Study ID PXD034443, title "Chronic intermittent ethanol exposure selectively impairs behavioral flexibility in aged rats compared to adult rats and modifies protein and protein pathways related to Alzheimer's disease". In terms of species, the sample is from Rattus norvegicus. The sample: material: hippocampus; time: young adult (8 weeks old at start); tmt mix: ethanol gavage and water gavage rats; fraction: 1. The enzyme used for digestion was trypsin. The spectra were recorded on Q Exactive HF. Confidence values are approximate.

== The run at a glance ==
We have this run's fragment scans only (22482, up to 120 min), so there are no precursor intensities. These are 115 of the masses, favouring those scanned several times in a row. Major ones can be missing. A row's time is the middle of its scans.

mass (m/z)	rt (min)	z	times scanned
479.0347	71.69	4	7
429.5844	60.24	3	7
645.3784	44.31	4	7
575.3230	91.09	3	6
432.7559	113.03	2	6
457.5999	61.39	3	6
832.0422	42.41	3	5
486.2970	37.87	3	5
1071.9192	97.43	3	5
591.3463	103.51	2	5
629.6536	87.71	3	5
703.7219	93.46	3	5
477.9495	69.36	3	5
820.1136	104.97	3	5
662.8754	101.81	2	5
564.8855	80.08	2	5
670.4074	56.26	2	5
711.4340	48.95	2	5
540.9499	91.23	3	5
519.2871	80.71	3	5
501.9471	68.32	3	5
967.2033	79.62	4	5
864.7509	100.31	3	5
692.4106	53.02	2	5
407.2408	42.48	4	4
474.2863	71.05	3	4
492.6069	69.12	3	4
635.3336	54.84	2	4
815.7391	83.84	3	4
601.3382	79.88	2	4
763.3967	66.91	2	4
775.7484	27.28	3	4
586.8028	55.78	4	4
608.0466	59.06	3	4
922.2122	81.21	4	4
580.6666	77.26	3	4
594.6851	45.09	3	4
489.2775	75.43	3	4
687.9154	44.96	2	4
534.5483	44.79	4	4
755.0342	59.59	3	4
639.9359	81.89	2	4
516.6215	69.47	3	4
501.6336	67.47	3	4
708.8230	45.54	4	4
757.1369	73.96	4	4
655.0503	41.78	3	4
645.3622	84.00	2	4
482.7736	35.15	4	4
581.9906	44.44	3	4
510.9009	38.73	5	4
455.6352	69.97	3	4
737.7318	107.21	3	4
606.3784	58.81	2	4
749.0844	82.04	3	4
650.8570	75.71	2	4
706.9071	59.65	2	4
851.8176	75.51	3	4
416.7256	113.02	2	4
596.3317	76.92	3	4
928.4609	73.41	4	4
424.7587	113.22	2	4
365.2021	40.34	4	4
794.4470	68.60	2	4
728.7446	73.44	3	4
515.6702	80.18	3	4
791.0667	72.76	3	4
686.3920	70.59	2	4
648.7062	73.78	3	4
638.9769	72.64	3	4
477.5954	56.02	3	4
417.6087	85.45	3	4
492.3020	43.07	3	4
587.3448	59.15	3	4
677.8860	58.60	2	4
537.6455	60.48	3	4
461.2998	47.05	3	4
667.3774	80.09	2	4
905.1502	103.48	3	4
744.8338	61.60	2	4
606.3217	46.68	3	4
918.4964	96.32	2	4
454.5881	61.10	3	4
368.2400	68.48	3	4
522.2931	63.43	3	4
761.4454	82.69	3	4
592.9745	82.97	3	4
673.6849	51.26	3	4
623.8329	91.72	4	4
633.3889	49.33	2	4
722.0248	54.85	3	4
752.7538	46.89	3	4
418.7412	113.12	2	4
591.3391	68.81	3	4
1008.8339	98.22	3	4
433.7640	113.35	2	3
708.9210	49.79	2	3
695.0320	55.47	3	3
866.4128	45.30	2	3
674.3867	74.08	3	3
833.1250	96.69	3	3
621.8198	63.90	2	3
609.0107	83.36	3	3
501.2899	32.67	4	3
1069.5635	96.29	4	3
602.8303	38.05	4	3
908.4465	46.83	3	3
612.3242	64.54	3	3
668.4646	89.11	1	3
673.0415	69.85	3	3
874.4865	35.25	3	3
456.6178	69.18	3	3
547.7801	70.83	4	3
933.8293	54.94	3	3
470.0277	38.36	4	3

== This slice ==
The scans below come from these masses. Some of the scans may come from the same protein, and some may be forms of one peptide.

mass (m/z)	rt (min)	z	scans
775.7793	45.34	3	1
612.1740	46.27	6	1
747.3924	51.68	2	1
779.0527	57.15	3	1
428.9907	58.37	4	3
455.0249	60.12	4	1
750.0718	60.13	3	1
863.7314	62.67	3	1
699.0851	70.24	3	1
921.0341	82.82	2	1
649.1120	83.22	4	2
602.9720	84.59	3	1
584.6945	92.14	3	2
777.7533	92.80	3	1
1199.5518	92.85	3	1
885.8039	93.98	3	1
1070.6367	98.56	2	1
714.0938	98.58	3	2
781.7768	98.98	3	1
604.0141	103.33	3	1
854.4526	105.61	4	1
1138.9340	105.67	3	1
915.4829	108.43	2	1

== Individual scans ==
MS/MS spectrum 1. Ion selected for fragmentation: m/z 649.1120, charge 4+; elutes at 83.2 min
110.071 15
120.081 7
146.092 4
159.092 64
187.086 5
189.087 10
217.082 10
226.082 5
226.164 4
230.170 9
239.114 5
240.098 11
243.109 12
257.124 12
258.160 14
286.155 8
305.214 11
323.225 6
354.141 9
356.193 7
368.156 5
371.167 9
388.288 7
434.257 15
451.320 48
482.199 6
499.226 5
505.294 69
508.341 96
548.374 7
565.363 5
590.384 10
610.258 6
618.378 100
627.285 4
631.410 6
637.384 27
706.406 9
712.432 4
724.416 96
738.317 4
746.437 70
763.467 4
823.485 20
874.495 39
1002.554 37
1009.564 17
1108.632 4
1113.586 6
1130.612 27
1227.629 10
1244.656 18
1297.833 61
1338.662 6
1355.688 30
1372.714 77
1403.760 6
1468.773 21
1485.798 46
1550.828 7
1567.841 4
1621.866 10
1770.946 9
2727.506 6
Fragment assignments: 159.092 [immonium W], 189.087 [int(SE-CO)], 217.082 [int(SE)], 226.164 [y1++], 243.109 [int(QN)], 257.124 [int(QQ)], 258.160 [int(VW-CO)], 286.155 [int(VW)], 305.214 [whole tag], 356.193 [int(NQL)], 371.167 [int(QQN)], 434.257 [b1+], 451.320 [y1+], 499.226 [int(QQQN)], 505.294 [b2+], 508.341 [y2+], 590.384 [a3+], 618.378 [b3+], 637.384 [y3+], 706.406 [y4-H2O+], 724.416 [y4+], 746.437 [b4+], 823.485 [y5+], 874.495 [b5+], 1002.554 [b6+], 1009.564 [y6+], 1108.632 [y7+], 1113.586 [b7-NH3+], 1130.612 [b7+], 1227.629 [b8-NH3+], 1244.656 [b8+], 1355.688 [b9-NH3+], 1372.714 [b9+], 1468.773 [b10-NH3+], 1485.798 [b10+], 1567.841 [b11-NH3+], 1770.946 [b12+]
Candidate: [+304.2071]-EAIQQQQNQLVWVSEGK[+304.2071] (near certain)

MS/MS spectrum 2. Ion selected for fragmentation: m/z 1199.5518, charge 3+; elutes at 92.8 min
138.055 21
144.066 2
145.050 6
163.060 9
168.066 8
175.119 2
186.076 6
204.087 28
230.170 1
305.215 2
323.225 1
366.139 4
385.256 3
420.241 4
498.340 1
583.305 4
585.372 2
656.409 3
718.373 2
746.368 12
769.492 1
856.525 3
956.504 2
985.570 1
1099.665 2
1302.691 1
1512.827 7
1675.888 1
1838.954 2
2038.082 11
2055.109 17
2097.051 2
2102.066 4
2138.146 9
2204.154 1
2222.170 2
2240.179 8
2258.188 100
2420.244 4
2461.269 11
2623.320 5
Fragment assignments: 138.055 [HexNAc fragment], 144.066 [HexNAc fragment], 168.066 [HexNAc-2H2O], 175.119 [y1+], 186.076 [HexNAc-H2O], 204.087 [HexNAc], 305.215 [whole tag], 366.139 [HexHexNAc], 385.256 [y3+], 420.241 [b1+], 498.340 [y4+], 583.305 [b2+], 585.372 [y5+], 656.409 [y6+], 718.373 [a3+], 746.368 [b3+], 769.492 [y7+], 856.525 [y8+], 956.504 [b5+], 985.570 [y9+], 2055.109 [Y0+], 2258.188 [Y1+], 2461.269 [Y2+], 2623.320 [Y3+]
Candidate: [+304.2071]-DYYPIN[+1540.5285]ESLASLPLR isolated at M+1 (very likely)

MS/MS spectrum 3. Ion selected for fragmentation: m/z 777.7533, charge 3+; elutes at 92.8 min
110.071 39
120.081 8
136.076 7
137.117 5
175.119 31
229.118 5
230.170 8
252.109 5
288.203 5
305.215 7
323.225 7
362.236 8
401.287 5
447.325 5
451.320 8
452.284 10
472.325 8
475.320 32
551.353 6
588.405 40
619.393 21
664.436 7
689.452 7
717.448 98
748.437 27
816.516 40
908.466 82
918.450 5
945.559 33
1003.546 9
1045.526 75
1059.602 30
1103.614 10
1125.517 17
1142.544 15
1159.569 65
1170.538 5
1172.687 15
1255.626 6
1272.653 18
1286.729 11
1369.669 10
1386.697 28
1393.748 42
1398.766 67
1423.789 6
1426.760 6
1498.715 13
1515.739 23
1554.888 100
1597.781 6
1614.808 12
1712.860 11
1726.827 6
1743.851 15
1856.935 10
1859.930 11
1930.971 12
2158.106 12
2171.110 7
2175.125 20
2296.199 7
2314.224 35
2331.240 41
Fragment assignments: 110.071 [immonium H], 120.081 [immonium F], 175.119 [y1+], 229.118 [int(EV)], 252.109 [int(NH)], 288.203 [y2+], 305.215 [whole tag], 362.236 [b1+], 401.287 [y3+], 447.325 [a2+], 472.325 [y4+], 475.320 [b2+], 588.405 [b3+], 619.393 [y5+], 689.452 [a4+], 717.448 [b4+], 748.437 [y6+], 816.516 [b5+], 908.466 [y7+], 945.559 [b6+], 1045.526 [y8+], 1059.602 [b7+], 1142.544 [y9-NH3+], 1159.569 [y9+], 1172.687 [b8+], 1255.626 [y10-NH3+], 1272.653 [y10+], 1286.729 [b9+], 1369.669 [y11-NH3+], 1386.697 [y11+], 1423.789 [b10+], 1498.715 [y12-NH3+], 1515.739 [y12+], 1597.781 [y13-NH3+], 1614.808 [y13+], 1712.860 [b12+], 1726.827 [y14-NH3+], 1743.851 [y14+], 1856.935 [y15+], 1859.930 [b13+], 1930.971 [b14+], 2331.240 [prec+]
Candidate: [+304.2071]-GIIEVENLNHC[+57.0215]EFALLR (near certain)

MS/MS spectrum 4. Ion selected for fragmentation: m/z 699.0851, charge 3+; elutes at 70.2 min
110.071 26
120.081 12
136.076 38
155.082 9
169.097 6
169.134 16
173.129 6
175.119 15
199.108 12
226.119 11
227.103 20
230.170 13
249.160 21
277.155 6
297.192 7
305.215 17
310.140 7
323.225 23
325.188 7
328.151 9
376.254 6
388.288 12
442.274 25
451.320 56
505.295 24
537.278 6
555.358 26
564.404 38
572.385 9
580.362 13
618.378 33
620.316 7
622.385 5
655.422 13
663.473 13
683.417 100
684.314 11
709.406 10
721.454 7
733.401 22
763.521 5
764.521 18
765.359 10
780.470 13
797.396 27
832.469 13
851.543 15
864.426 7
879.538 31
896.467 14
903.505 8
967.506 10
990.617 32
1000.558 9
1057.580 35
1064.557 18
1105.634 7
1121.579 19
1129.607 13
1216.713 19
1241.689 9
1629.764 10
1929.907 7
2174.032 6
Fragment assignments: 110.071 [immonium H], 305.215 [whole tag], 310.140 [int(PET-H2O)], 325.188 [int(QPV)], 328.151 [int(PET)], 442.274 [b1+], 451.320 [y1+], 555.358 [b2+], 564.404 [y2+], 655.422 [a3+], 663.473 [y3+], 683.417 [b3+], 764.521 [y4+], 780.470 [b4+], 851.543 [a5+], 879.538 [b5+], 990.617 [y6+], 1105.634 [b7+], 1216.713 [y8+]
Candidate: [+304.2071]-HLQPVPEPETVLK[+304.2071] (near certain)

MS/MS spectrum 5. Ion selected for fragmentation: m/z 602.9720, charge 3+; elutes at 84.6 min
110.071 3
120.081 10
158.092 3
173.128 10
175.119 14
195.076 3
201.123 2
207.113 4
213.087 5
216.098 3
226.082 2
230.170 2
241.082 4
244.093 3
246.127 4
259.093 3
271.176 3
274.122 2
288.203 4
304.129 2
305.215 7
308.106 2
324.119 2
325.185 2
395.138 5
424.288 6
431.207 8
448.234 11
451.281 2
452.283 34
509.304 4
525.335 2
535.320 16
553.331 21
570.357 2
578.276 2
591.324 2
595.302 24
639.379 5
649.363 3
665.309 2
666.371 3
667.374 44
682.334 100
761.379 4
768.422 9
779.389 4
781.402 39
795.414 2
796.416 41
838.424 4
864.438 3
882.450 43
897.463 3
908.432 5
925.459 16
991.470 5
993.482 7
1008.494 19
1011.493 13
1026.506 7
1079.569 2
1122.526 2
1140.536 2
Fragment assignments: 120.081 [immonium F], 158.092 [y1-NH3+], 173.128 [int(TV-CO)], 175.119 [y1+], 201.123 [int(TV)], 216.098 [int(TN)], 226.082 [int(NE-H2O)], 241.082 [int(EE-H2O)], 244.093 [int(NE)], 246.127 [int(C[+57.0215]L-CO)], 259.093 [int(EE)], 271.176 [y2-NH3+], 274.122 [int(C[+57.0215]L)], 288.203 [y2+], 305.215 [whole tag], 308.106 [int(FC[+57.0215])], 395.138 [int(SFC[+57.0215])], 424.288 [a1+], 431.207 [y3-NH3+], 448.234 [y3+], 452.283 [b1+], 525.335 [a2+], 535.320 [b2-H2O+], 553.331 [b2+], 578.276 [y4-NH3+], 595.302 [y4+], 639.379 [a3+], 649.363 [b3-H2O+], 665.309 [y5-NH3+], 667.374 [b3+], 682.334 [y5+], 768.422 [a4+], 779.389 [b4-NH3+], 781.402 [y6+], 796.416 [b4+], 864.438 [y7-H2O+], 882.450 [y7+], 897.463 [a5+], 908.432 [b5-NH3+], 925.459 [b5+], 993.482 [y8-H2O+], 1008.494 [b6-H2O+], 1011.493 [y8+], 1026.506 [b6+], 1122.526 [y9-H2O+], 1140.536 [y9+]
Candidate: [+304.2071]-FTNEETVSFC[+57.0215]LR (near certain)

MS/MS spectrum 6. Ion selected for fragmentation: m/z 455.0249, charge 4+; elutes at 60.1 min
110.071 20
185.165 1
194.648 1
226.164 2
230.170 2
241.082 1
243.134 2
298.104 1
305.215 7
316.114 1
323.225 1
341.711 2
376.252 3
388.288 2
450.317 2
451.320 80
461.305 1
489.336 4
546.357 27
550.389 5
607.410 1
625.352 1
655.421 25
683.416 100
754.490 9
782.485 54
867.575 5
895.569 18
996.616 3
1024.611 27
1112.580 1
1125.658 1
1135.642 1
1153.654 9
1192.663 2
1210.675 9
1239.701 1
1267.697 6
Fragment assignments: 110.071 [immonium H], 226.164 [y1++], 243.134 [int(IE)], 298.104 [int(EEG-H2O)], 305.215 [whole tag], 316.114 [int(EEG)], 376.252 [b1+], 451.320 [y1+], 489.336 [b2+], 546.357 [b3+], 550.389 [y2+], 607.410 [y3+], 625.352 [b10-H2O++], 655.421 [a4+], 683.416 [b4+], 754.490 [a5+], 782.485 [b5+], 867.575 [a6+], 895.569 [b6+], 996.616 [a7+], 1024.611 [b7+], 1125.658 [a8+], 1135.642 [b8-H2O+], 1153.654 [b8+], 1192.663 [b9-H2O+], 1210.675 [b9+], 1239.701 [a10+], 1267.697 [b10+]
Candidate: [+304.2071]-AIGHVIEEGGVK[+304.2071] (near certain)

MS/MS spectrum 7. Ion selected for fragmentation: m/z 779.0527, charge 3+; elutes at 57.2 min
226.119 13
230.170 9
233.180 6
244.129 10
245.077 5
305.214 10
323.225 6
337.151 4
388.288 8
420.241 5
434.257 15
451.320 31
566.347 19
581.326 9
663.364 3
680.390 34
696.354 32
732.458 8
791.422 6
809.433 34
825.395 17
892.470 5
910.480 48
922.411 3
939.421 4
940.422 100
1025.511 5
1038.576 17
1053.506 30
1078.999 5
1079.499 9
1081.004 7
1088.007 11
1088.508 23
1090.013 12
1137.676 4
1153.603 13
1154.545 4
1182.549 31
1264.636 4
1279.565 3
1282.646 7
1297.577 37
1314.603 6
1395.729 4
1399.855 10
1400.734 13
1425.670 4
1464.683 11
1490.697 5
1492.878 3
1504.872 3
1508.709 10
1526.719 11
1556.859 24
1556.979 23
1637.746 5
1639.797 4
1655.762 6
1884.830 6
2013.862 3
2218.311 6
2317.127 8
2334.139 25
Fragment assignments: 305.214 [whole tag], 451.320 [y1+], 566.347 [y2+], 663.364 [y3-NH3+], 680.390 [y3+], 791.422 [y4-H2O+], 809.433 [y4+], 892.470 [y5-H2O+], 910.480 [y5+], 1425.670 [b9+], 1508.709 [b10-H2O+], 1526.719 [b10+], 1637.746 [b11-H2O+], 1655.762 [b11+], 1884.830 [b13+]
Candidate: EFDEDLEDK[+304.2071]TENDK[+304.2071] (very likely)

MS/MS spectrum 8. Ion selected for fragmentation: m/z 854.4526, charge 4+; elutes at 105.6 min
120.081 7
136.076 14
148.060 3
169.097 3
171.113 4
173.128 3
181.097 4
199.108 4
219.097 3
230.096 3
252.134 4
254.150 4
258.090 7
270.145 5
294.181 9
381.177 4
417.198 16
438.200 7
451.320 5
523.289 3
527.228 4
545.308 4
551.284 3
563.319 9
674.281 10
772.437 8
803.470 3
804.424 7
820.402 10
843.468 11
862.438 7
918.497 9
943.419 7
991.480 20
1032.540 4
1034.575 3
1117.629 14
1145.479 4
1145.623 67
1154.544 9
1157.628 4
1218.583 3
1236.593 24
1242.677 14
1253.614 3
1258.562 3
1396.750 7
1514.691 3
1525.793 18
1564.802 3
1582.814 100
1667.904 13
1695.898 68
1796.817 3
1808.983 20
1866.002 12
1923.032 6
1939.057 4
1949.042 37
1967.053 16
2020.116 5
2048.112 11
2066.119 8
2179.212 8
Fragment assignments: 148.060 [y1+], 169.097 [int(PA)], 171.113 [int(GL)], 181.097 [int(TP-H2O)], 199.108 [int(TP)], 219.097 [y2+], 230.096 [int(PC[+57.0215]-CO)], 252.134 [int(PPG)], 258.090 [int(PC[+57.0215])], 270.145 [int(PAT)], 294.181 [int(PPV)], 381.177 [int(PPGE)], 417.198 [y4+], 438.200 [int(PPGEG)], 527.228 [int(PATPC[+57.0215])], 551.284 [int(PPGEGL)], 563.319 [int(PPVPAT)], 674.281 [y6+], 803.470 [b4+], 918.497 [b5+], 943.419 [y9+], 1032.540 [b7+], 1117.629 [a8+], 1145.623 [b8+], 1218.583 [y12-H2O+], 1236.593 [y12+], 1242.677 [b9+], 1396.750 [b11+], 1525.793 [b12+], 1564.802 [b13-H2O+], 1582.814 [b13+], 1667.904 [a14+], 1695.898 [b14+], 1808.983 [b15+], 1866.002 [b16+], 1939.057 [a17+], 1949.042 [b17-H2O+], 1967.053 [b17+], 2048.112 [b18-H2O+], 2066.119 [b18+], 2179.212 [b19+]
Candidate: [+304.2071]-RLNDN[+0.9840]GGLPPGEGLLGTVLPPVPATPC[+57.0215]PTAE (very likely)

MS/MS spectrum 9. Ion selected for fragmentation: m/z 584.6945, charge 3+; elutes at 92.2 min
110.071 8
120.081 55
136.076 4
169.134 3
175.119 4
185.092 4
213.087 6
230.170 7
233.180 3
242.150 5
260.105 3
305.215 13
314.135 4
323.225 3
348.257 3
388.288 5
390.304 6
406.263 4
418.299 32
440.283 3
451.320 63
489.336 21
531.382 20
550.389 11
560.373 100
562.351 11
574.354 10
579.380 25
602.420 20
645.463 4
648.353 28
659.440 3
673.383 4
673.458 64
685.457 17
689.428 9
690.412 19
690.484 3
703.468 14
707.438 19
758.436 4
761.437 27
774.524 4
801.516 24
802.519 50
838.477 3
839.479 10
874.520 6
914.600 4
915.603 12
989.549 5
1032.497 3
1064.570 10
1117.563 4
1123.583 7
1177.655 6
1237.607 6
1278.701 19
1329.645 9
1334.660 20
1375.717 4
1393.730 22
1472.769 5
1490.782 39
Fragment assignments: 242.150 [int(LQ)], 260.105 [int(MQ)], 305.215 [whole tag], 390.304 [a1+], 418.299 [b1+], 451.320 [y1+], 489.336 [b2+], 560.373 [b3+], 562.351 [y2-NH3+], 579.380 [y2+], 645.463 [a4+], 673.458 [b4+], 689.428 [y3-H2O+], 690.412 [y3-NH3+], 707.438 [y3+], 801.516 [b5+], 838.477 [y4+], 914.600 [b6+]
Candidate: [+304.2071]-LAALQLMQQK[+304.2071] (near certain)

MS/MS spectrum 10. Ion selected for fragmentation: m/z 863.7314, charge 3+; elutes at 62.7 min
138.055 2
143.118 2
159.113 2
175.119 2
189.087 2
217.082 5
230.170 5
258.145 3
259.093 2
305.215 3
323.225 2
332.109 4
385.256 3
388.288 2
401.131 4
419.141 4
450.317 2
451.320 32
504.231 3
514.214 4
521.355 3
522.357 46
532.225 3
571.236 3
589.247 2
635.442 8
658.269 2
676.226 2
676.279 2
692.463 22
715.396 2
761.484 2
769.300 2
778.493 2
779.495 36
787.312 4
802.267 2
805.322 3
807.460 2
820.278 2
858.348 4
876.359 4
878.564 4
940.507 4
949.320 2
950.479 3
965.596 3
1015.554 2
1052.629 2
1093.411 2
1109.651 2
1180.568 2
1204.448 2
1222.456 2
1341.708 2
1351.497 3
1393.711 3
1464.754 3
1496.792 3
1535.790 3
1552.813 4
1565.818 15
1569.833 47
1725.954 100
Fragment assignments: 189.087 [a2+], 217.082 [b2+], 258.145 [int(SLG)], 259.093 [int(EE)], 305.215 [whole tag], 332.109 [b3+], 401.131 [b4-H2O+], 419.141 [b4+], 451.320 [y1+], 504.231 [a5+], 514.214 [b5-H2O+], 522.357 [y2+], 532.225 [b5+], 571.236 [b6-H2O+], 589.247 [b6+], 635.442 [y3+], 658.269 [b7-H2O+], 676.279 [b7+], 692.463 [y4+], 761.484 [y5-H2O+], 779.495 [y5+], 787.312 [b8-H2O+], 805.322 [b8+], 858.348 [b9-H2O+], 876.359 [b9+], 878.564 [y6+], 965.596 [y7+], 1052.629 [y8+], 1093.411 [b11+], 1109.651 [y9+], 1204.448 [b12-H2O+], 1222.456 [b12+], 1351.497 [b13+]
Candidate: SEDSLGSEAGC[+57.0215]EEEGSSVSGLAK[+304.2071] (near certain)

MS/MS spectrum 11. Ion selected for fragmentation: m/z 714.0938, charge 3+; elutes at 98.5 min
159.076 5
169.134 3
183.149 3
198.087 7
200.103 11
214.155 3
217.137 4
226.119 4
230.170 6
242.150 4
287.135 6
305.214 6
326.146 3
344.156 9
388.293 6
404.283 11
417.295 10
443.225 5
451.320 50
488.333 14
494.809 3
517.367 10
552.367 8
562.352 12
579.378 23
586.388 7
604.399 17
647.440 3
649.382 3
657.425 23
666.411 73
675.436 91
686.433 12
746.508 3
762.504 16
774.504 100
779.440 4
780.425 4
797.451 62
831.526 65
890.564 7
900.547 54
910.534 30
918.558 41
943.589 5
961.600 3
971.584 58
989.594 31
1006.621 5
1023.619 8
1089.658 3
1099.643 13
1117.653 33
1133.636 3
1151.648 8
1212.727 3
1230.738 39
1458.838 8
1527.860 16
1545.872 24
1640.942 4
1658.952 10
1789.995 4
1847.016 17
Fragment assignments: 159.076 [int(SA)], 200.103 [int(AQ)], 214.155 [int(QL-CO)], 242.150 [int(QL)], 287.135 [int(SAQ)], 305.214 [whole tag], 344.156 [int(GSAQ)], 404.283 [b1+], 451.320 [y1+], 517.367 [b2+], 562.352 [y2-NH3+], 579.378 [y2+], 586.388 [b3-H2O+], 604.399 [b3+], 647.440 [a4+], 649.382 [y3-NH3+], 657.425 [b4-H2O+], 666.411 [y3+], 675.436 [b4+], 746.508 [a5+], 774.504 [b5+], 779.440 [y4-H2O+], 780.425 [y4-NH3+], 797.451 [y4+], 831.526 [b6+], 890.564 [a7+], 900.547 [b7-H2O+], 910.534 [y5+], 918.558 [b7+], 961.600 [a8+], 971.584 [b8-H2O+], 989.594 [b8+], 1023.619 [y6+], 1089.658 [a9+], 1099.643 [b9-H2O+], 1117.653 [b9+], 1212.727 [b10-H2O+], 1230.738 [b10+]
Candidate: [+304.2071]-VLSAVGSAQLLMSQK[+304.2071] (near certain)

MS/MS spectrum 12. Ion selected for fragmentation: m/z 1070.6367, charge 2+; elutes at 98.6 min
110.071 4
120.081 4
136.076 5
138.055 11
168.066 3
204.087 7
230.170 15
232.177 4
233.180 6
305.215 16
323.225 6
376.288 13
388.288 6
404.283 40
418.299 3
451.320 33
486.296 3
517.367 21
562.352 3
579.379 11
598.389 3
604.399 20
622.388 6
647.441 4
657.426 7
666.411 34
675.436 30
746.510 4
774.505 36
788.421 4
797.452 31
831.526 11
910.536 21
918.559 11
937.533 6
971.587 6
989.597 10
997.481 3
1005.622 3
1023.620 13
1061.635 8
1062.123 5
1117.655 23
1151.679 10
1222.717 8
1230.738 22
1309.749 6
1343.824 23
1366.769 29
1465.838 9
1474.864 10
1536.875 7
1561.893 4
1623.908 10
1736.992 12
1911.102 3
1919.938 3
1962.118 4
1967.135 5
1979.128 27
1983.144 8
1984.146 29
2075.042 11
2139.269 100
The same neutral mass as scan 11, at another charge and at about the same time. Shared peaks include that scan's b9+, b10+, y1+, y2+, y3+, y4+, y5+ and y6+.
Fragment assignments: 305.215 [whole tag], 376.288 [a1+], 404.283 [b1+], 451.320 [y1+], 517.367 [b2+], 562.352 [y2-NH3+], 579.379 [y2+], 604.399 [b3+], 647.441 [a4+], 657.426 [b4-H2O+], 666.411 [y3+], 675.436 [b4+], 746.510 [a5+], 774.505 [b5+], 797.452 [y4+], 831.526 [b6+], 910.536 [y5+], 918.559 [b7+], 971.587 [b8-H2O+], 989.597 [b8+], 1023.620 [y6+], 1061.635 [prec-H2O++], 1062.123 [prec-NH3++], 1117.655 [b9+], 1151.679 [y7+], 1222.717 [y8+], 1230.738 [b10+], 1309.749 [y9+], 1343.824 [b11+], 1366.769 [y10+], 1465.838 [y11+], 1474.864 [b12+], 1536.875 [y12+], 1561.893 [b13+], 1623.908 [y13+], 1736.992 [y14+]
Candidate: [+304.2071]-VLSAVGSAQLLMSQK[+304.2071] (near certain)

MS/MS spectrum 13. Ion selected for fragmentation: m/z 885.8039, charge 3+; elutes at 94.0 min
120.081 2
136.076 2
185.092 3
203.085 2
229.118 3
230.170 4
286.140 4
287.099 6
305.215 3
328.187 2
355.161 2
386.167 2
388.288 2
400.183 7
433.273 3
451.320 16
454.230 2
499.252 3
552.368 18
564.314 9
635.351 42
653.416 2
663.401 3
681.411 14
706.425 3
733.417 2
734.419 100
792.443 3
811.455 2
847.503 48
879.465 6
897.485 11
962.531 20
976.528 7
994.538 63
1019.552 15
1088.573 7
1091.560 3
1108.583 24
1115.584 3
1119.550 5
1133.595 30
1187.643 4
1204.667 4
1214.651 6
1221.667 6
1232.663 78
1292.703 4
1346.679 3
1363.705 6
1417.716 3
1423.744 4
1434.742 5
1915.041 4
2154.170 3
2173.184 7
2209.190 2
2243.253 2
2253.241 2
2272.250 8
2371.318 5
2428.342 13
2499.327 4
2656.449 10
Fragment assignments: 185.092 [int(PS)], 203.085 [int(AM)], 229.118 [int(ID)], 286.140 [int(IDG)], 287.099 [int(DGN)], 305.215 [whole tag], 328.187 [int(VID)], 386.167 [int(DGNV)], 400.183 [int(IDGN)], 433.273 [b2+], 451.320 [y1+], 552.368 [y2+], 564.314 [b3+], 635.351 [b4+], 663.401 [y3-H2O+], 681.411 [y3+], 706.425 [a5+], 734.419 [b5+], 792.443 [y4-H2O+], 847.503 [b6+], 897.485 [y5+], 962.531 [b7+], 976.528 [y6-H2O+], 994.538 [y6+], 1019.552 [b8+], 1091.560 [y7-NH3+], 1108.583 [y7+], 1115.584 [b9-H2O+], 1133.595 [b9+], 1204.667 [a10+], 1214.651 [b10-H2O+], 1221.667 [y8+], 1232.663 [b10+], 1292.703 [y9+], 1346.679 [b11-NH3+], 1363.705 [b11+], 1417.716 [b12-NH3+], 1423.744 [y10+], 1434.742 [b12+]
Candidate: [+304.2071]-GAMAVIDGNVMAINPSEETK[+304.2071] (near certain)

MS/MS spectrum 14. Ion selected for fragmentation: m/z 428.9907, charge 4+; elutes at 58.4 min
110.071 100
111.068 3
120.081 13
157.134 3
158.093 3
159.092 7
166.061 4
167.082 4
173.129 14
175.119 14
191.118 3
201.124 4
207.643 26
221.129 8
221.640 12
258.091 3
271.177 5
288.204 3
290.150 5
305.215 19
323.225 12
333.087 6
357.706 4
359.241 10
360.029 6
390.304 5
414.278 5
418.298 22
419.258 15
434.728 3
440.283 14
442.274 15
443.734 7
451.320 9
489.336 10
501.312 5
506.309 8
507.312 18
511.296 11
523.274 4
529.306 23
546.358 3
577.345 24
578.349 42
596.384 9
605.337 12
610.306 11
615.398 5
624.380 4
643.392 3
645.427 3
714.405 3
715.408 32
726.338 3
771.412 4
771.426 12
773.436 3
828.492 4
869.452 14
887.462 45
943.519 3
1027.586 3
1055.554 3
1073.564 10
Fragment assignments: 110.071 [immonium H], 120.081 [immonium F], 158.093 [y1-NH3+], 175.119 [y1+], 221.640 [b1++], 271.177 [y2-NH3+], 288.204 [y2+], 290.150 [int(AFA)], 305.215 [whole tag], 357.706 [y6++], 359.241 [y3+], 414.278 [a1+], 434.728 [b5-H2O++], 442.274 [b1+], 443.734 [b5++], 501.312 [a2+], 506.309 [y4+], 511.296 [b2-H2O+], 529.306 [b2+], 577.345 [y5+], 624.380 [b3-H2O+], 714.405 [y6+], 771.426 [b4+]
Candidate: [+304.2071]-HSIEDIHAFAIR (near certain)

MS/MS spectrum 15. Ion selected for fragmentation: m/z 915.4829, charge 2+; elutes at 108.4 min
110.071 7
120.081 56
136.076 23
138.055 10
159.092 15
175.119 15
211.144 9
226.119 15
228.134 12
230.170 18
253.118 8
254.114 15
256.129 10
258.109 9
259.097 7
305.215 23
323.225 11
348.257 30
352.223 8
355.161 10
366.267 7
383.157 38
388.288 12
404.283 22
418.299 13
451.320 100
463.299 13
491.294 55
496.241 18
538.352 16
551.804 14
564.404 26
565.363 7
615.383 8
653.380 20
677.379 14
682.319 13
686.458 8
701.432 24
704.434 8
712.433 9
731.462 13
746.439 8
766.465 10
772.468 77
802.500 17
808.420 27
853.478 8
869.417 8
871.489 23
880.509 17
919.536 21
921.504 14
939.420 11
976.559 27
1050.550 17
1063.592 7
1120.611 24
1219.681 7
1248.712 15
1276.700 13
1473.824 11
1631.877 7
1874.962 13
Fragment assignments: 120.081 [immonium F], 136.076 [immonium Y], 159.092 [immonium W], 228.134 [int(GLG)], 253.118 [y2+], 305.215 [whole tag], 463.299 [a1+], 491.294 [b1+], 701.432 [b3+], 772.468 [b4+], 919.536 [b5+], 976.559 [b6+], 1063.592 [b7+], 1120.611 [b8+], 1219.681 [b9+], 1248.712 [a10+], 1276.700 [b10+]
Candidate: [+304.2071]-WPLAFGSGVGLGMAY (near certain)

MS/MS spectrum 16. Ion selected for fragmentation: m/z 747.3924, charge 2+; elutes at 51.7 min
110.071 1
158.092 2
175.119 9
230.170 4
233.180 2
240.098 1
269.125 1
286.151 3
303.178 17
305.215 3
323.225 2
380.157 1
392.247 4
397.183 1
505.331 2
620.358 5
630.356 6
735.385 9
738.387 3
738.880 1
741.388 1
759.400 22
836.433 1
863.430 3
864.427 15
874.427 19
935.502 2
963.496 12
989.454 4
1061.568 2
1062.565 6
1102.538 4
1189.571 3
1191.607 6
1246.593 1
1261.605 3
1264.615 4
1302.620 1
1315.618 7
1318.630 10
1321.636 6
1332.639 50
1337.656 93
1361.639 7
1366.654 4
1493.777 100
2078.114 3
Fragment assignments: 158.092 [y1-NH3+], 175.119 [y1+], 286.151 [y2-NH3+], 303.178 [y2+], 305.215 [whole tag], 392.247 [b1+], 505.331 [b2+], 620.358 [b3+], 630.356 [y5+], 735.385 [b4+], 738.387 [prec-H2O++], 738.880 [prec-NH3++], 741.388 [y6-H2O+], 759.400 [y6+], 836.433 [a5+], 864.427 [b5+], 874.427 [y7+], 935.502 [a6+], 963.496 [b6+], 989.454 [y8+], 1062.565 [b7+], 1102.538 [y9+], 1191.607 [b8+], 1493.777 [prec+]
Candidate: [+304.2071]-SIDDEVVEQR (near certain)

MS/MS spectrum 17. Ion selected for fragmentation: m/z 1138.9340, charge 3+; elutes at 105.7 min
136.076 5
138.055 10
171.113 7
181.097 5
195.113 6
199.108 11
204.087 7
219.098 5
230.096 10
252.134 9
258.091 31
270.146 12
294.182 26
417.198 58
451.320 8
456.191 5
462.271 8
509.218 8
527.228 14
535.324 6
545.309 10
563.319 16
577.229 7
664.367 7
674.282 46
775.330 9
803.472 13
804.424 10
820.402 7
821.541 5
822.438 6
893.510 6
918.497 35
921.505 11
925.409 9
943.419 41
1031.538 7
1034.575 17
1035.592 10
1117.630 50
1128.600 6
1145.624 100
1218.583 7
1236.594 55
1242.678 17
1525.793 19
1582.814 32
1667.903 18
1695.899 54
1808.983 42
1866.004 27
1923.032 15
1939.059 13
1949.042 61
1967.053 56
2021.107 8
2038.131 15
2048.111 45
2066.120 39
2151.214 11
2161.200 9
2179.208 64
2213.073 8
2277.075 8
Same neutral mass as scan 8, at another charge and at about the same time. Shared peaks include that scan's b17+, b18+, b19+, y2+, y4+, y6+, y9+ and y12+.
Fragment assignments: 171.113 [int(GL)], 181.097 [int(TP-H2O)], 195.113 [int(PP)], 199.108 [int(TP)], 219.098 [y2+], 230.096 [int(PC[+57.0215]-CO)], 252.134 [int(PPG)], 258.091 [int(PC[+57.0215])], 270.146 [int(PAT)], 294.182 [int(PPV)], 417.198 [y4+], 456.191 [int(TPC[+57.0215]P)], 462.271 [int(PPVPA)], 527.228 [int(PATPC[+57.0215])], 563.319 [int(PPVPAT)], 577.229 [y5+], 674.282 [y6+], 775.330 [y7+], 803.472 [b4+], 918.497 [b5+], 925.409 [y9-H2O+], 943.419 [y9+], 1117.630 [a8+], 1128.600 [b8-NH3+], 1145.624 [b8+], 1218.583 [y12-H2O+], 1236.594 [y12+], 1242.678 [b9+], 1525.793 [b12+], 1582.814 [b13+], 1667.903 [a14+], 1695.899 [b14+], 1808.983 [b15+], 1866.004 [b16+], 1939.059 [a17+], 1949.042 [b17-H2O+], 1967.053 [b17+], 2038.131 [a18+], 2048.111 [b18-H2O+], 2066.120 [b18+], 2151.214 [a19+], 2161.200 [b19-H2O+], 2179.208 [b19+]
Candidate: [+304.2071]-RLNDN[+0.9840]GGLPPGEGLLGTVLPPVPATPC[+57.0215]PTAE (very likely)

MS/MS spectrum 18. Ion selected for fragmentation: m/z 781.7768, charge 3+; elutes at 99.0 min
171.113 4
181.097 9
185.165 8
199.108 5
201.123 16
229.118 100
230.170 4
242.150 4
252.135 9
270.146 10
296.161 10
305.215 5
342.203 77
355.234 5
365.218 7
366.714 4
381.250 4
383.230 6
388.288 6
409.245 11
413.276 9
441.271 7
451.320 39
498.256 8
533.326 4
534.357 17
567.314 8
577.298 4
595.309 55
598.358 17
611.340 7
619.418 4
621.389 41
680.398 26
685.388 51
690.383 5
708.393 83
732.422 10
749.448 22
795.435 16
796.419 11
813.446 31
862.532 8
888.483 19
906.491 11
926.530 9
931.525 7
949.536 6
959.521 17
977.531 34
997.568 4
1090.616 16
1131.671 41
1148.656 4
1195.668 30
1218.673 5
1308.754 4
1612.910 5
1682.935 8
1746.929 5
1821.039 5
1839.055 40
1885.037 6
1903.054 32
Fragment assignments: 171.113 [int(LG)], 181.097 [int(PT-H2O)], 199.108 [int(PT)], 201.123 [a2+], 229.118 [b2+], 242.150 [int(IQ)], 252.135 [int(PTA-H2O)], 270.146 [int(PTA)], 296.161 [int(PPT)], 305.215 [whole tag], 342.203 [b3+], 383.230 [int(IPTA)], 409.245 [int(PPTL)], 413.276 [a4+], 441.271 [b4+], 451.320 [y1+], 498.256 [int(PTLGE)], 534.357 [y2-CH4SO+], 595.309 [int(PPTLGE)], 598.358 [y2+], 611.340 [int(PTLGEI)], 621.389 [y3-CH4SO+], 685.388 [y3+], 749.448 [y4-CH4SO+], 795.435 [y4-H2O+], 796.419 [y4-NH3+], 813.446 [y4+], 862.532 [y5-CH4SO+], 926.530 [y5+], 997.568 [y6+], 1131.671 [y8-CH4SO+], 1148.656 [b11+], 1195.668 [y8+], 1308.754 [y9+], 1839.055 [y15-CH4SO+], 1885.037 [y15-H2O+], 1903.054 [y15+]
Candidate: VELVPPTLGEIPTAIQSM[+15.9949]K[+304.2071] (near certain)

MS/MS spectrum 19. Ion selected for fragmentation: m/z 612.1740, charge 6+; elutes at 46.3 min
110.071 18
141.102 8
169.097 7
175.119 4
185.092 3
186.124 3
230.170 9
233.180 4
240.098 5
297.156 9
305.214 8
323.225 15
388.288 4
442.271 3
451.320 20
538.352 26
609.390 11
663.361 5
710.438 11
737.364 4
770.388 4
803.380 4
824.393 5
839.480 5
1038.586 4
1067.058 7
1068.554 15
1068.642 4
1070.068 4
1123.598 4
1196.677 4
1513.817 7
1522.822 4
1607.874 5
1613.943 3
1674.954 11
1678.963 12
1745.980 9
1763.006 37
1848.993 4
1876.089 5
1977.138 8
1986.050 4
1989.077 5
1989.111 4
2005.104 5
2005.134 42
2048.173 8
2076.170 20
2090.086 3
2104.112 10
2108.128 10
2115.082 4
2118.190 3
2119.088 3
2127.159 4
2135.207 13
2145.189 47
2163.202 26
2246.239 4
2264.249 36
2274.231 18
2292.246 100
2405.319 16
Fragment assignments: 141.102 [int(PA-CO)], 169.097 [int(PA)], 185.092 [int(PS)], 297.156 [int(PAQ)], 305.214 [whole tag], 451.320 [y1+], 538.352 [y2+], 609.390 [y3+], 710.438 [y4+], 839.480 [y5+], 1038.586 [b13++], 1745.980 [b10-NH3+], 1763.006 [b10+], 1876.089 [b11+], 1977.138 [a12+], 2005.134 [b12+], 2048.173 [a13+], 2076.170 [b13+], 2135.207 [a14+], 2145.189 [b14-H2O+], 2163.202 [b14+], 2264.249 [a15+], 2274.231 [b15-H2O+], 2292.246 [b15+], 2405.319 [b16+]
Candidate: [+304.2071]-K[+304.2071]RPETRPSSDLEASELPAQQETASK[+304.2071] (near certain)

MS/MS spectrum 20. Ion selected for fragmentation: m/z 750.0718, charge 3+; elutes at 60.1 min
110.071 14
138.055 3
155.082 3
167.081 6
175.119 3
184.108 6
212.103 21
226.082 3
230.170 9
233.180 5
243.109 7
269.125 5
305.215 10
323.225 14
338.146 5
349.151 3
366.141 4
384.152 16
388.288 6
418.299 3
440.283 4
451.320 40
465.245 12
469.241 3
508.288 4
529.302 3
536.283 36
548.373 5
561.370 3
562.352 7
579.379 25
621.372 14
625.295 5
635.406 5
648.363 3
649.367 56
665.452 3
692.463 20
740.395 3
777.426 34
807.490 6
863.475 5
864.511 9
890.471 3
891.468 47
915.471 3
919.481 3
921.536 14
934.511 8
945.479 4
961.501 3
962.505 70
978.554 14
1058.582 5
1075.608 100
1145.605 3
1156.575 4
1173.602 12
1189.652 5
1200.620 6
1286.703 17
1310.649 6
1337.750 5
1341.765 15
Fragment assignments: 155.082 [int(PG)], 184.108 [int(PN-CO)], 212.103 [int(PN)], 243.109 [int(QN)], 269.125 [int(NPG)], 305.215 [whole tag], 384.152 [int(PGGGD)], 451.320 [y1+], 465.245 [b1+], 508.288 [a2+], 529.302 [y8-H2O++], 536.283 [b2+], 561.370 [y2-H2O+], 562.352 [y2-NH3+], 579.379 [y2+], 621.372 [a3+], 649.367 [b3+], 692.463 [y3+], 777.426 [b4+], 807.490 [y4+], 863.475 [a5+], 864.511 [y5+], 891.468 [b5+], 921.536 [y6+], 934.511 [a6+], 945.479 [b6-NH3+], 962.505 [b6+], 978.554 [y7+], 1058.582 [y8-NH3+], 1075.608 [y8+], 1145.605 [a8+], 1156.575 [b8-NH3+], 1173.602 [b8+], 1189.652 [y9+], 1286.703 [y10+], 1310.649 [b10-NH3+]
Candidate: [+304.2071]-C[+57.0215]AIQNAPNPGGGDLQK[+304.2071] (near certain)

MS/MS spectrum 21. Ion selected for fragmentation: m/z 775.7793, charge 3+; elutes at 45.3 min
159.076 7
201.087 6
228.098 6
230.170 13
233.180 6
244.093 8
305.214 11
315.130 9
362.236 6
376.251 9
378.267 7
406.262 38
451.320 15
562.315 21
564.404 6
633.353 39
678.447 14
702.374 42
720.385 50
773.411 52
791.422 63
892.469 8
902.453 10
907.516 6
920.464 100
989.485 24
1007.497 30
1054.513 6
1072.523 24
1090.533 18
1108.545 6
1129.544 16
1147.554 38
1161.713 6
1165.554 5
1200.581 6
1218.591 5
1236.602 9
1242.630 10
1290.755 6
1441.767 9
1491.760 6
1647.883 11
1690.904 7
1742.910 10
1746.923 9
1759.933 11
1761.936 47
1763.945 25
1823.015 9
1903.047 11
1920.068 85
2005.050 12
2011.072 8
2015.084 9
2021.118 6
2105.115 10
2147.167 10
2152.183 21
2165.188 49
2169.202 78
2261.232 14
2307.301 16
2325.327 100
Fragment assignments: 305.214 [whole tag], 378.267 [a1+], 406.262 [b1+], 451.320 [y1+], 564.404 [y2+], 678.447 [y3+], 907.516 [y5+], 1161.713 [b5+], 1290.755 [b6+], 1647.883 [b9+], 1761.936 [b10+], 1823.015 [y10+], 1903.047 [y11-NH3+], 1920.068 [y11+], 2325.327 [prec+]
Candidate: [+304.2071]-TPPK[+304.2071]EEQNDNLK[+304.2071] (near certain)

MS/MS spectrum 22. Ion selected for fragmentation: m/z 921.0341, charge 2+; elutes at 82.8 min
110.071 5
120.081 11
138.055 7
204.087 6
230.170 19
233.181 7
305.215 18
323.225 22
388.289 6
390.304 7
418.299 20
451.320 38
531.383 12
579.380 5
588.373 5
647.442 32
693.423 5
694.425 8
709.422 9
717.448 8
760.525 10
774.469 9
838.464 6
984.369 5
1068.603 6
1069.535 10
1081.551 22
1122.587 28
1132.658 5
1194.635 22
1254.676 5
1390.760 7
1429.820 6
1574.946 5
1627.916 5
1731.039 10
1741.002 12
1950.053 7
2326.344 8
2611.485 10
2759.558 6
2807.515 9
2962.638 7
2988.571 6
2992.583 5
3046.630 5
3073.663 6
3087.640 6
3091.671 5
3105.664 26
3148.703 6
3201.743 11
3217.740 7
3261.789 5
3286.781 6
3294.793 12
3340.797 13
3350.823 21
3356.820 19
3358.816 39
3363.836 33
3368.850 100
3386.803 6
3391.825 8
Fragment assignments: 120.081 [immonium F], 305.215 [whole tag], 451.320 [y1+], 647.442 [y3+], 709.422 [b4+], 760.525 [y4+], 838.464 [b5+], 1081.551 [b7+], 1132.658 [y7+], 1194.635 [b8+], 1390.760 [b10+]
Candidate: [+304.2071]-SFAVEQDIPVK[+304.2071] (near certain)

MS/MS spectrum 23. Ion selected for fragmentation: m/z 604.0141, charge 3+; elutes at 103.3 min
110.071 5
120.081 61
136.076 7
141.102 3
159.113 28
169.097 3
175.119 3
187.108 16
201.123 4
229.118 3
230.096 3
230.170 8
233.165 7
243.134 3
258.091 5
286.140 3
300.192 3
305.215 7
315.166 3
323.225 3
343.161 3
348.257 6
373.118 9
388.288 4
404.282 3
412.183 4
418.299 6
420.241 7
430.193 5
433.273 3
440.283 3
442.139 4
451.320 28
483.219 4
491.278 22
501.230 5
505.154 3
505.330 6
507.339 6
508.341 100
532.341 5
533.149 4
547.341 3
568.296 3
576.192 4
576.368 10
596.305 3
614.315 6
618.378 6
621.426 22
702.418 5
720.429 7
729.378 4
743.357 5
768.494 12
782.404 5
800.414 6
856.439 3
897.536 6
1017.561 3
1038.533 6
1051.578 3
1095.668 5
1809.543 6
Fragment assignments: 120.081 [immonium F], 159.113 [a2+], 169.097 [b2-H2O+], 187.108 [b2+], 201.123 [int(IS)], 229.118 [int(LD)], 243.134 [int(LE)], 286.140 [int(GLD)], 300.192 [b3+], 305.215 [whole tag], 315.166 [int(ISGG)], 343.161 [int(GGLD)], 451.320 [y1+], 508.341 [y2+], 621.426 [y3+], 729.378 [b8+], 768.494 [y4+], 782.404 [b9-H2O+], 800.414 [b9+], 897.536 [y5+]
Candidate: SVISGGLDALEFIGK[+304.2071] (near certain)

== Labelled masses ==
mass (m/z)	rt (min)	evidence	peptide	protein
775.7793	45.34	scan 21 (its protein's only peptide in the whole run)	[+304.2071]-TPPK[+304.2071]EEQNDNLK[+304.2071]	Odr4 (rests on one peptide)
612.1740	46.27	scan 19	[+304.2071]-K[+304.2071]RPETRPSSDLEASELPAQQETASK[+304.2071]	Fam114a2
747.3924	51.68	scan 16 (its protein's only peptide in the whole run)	[+304.2071]-SIDDEVVEQR	Prkaa2 (rests on one peptide)
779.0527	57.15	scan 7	EFDEDLEDK[+304.2071]TENDK[+304.2071]	Septin3
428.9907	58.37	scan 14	[+304.2071]-HSIEDIHAFAIR	Fam114a2
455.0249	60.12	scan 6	[+304.2071]-AIGHVIEEGGVK[+304.2071]	Septin3
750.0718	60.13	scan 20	[+304.2071]-C[+57.0215]AIQNAPNPGGGDLQK[+304.2071]	Ireb2
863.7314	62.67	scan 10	SEDSLGSEAGC[+57.0215]EEEGSSVSGLAK[+304.2071]	Cluh
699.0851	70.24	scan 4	[+304.2071]-HLQPVPEPETVLK[+304.2071]	Ireb2
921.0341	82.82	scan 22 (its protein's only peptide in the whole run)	[+304.2071]-SFAVEQDIPVK[+304.2071]	A1m (rests on one peptide)
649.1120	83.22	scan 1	[+304.2071]-EAIQQQQNQLVWVSEGK[+304.2071]	Tjp1
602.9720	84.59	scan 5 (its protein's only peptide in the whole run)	[+304.2071]-FTNEETVSFC[+57.0215]LR	Cyrib (rests on one peptide)
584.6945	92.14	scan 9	[+304.2071]-LAALQLMQQK[+304.2071]	Cluh
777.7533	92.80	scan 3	[+304.2071]-GIIEVENLNHC[+57.0215]EFALLR	Septin3
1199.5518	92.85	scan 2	[+304.2071]-DYYPIN[+1540.5285]ESLASLPLR isolated at M+1	Clptm1
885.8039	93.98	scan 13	[+304.2071]-GAMAVIDGNVMAINPSEETK[+304.2071]	Cluh
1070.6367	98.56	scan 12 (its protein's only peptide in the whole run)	[+304.2071]-VLSAVGSAQLLMSQK[+304.2071]	Dlgap4 (rests on one peptide)
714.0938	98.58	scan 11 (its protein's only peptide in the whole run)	[+304.2071]-VLSAVGSAQLLMSQK[+304.2071]	Dlgap4 (rests on one peptide)
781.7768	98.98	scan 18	VELVPPTLGEIPTAIQSM[+15.9949]K[+304.2071]	Atp5mg
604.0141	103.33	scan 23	SVISGGLDALEFIGK[+304.2071]	Fam114a2
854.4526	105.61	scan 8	[+304.2071]-RLNDN[+0.9840]GGLPPGEGLLGTVLPPVPATPC[+57.0215]PTAE	Septin3
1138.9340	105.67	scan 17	[+304.2071]-RLNDN[+0.9840]GGLPPGEGLLGTVLPPVPATPC[+57.0215]PTAE	Septin3
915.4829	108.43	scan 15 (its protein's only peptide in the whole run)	[+304.2071]-WPLAFGSGVGLGMAY	Micos10 (rests on one peptide)

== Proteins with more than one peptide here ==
- Scans 3, 6, 7, 8 and 17: 4 peptides of Neuronal-specific septin-3 (Septin3, Q9WU34). These scans cover residues 107-118, 240-253, 285-301 and 328-358 of its 358 residues.
- Scans 4 and 20: 2 peptides of Iron-responsive element-binding protein 2 (Ireb2, Q62751). These scans cover residues 138-153 and 205-217 of its 963 residues.
- Scans 9, 10 and 13: 3 peptides of Clustered mitochondria protein homolog (Cluh, A0A0U1RRV5). These scans cover residues 434-453, 661-670 and 693-715 of its 1349 residues.
- Scans 14, 19 and 23: 3 peptides of Family with sequence similarity 114, member A2 (Fam114a2, A0ABK0LAK6). These scans cover residues 50-74, 166-180 and 367-378 of its 499 residues.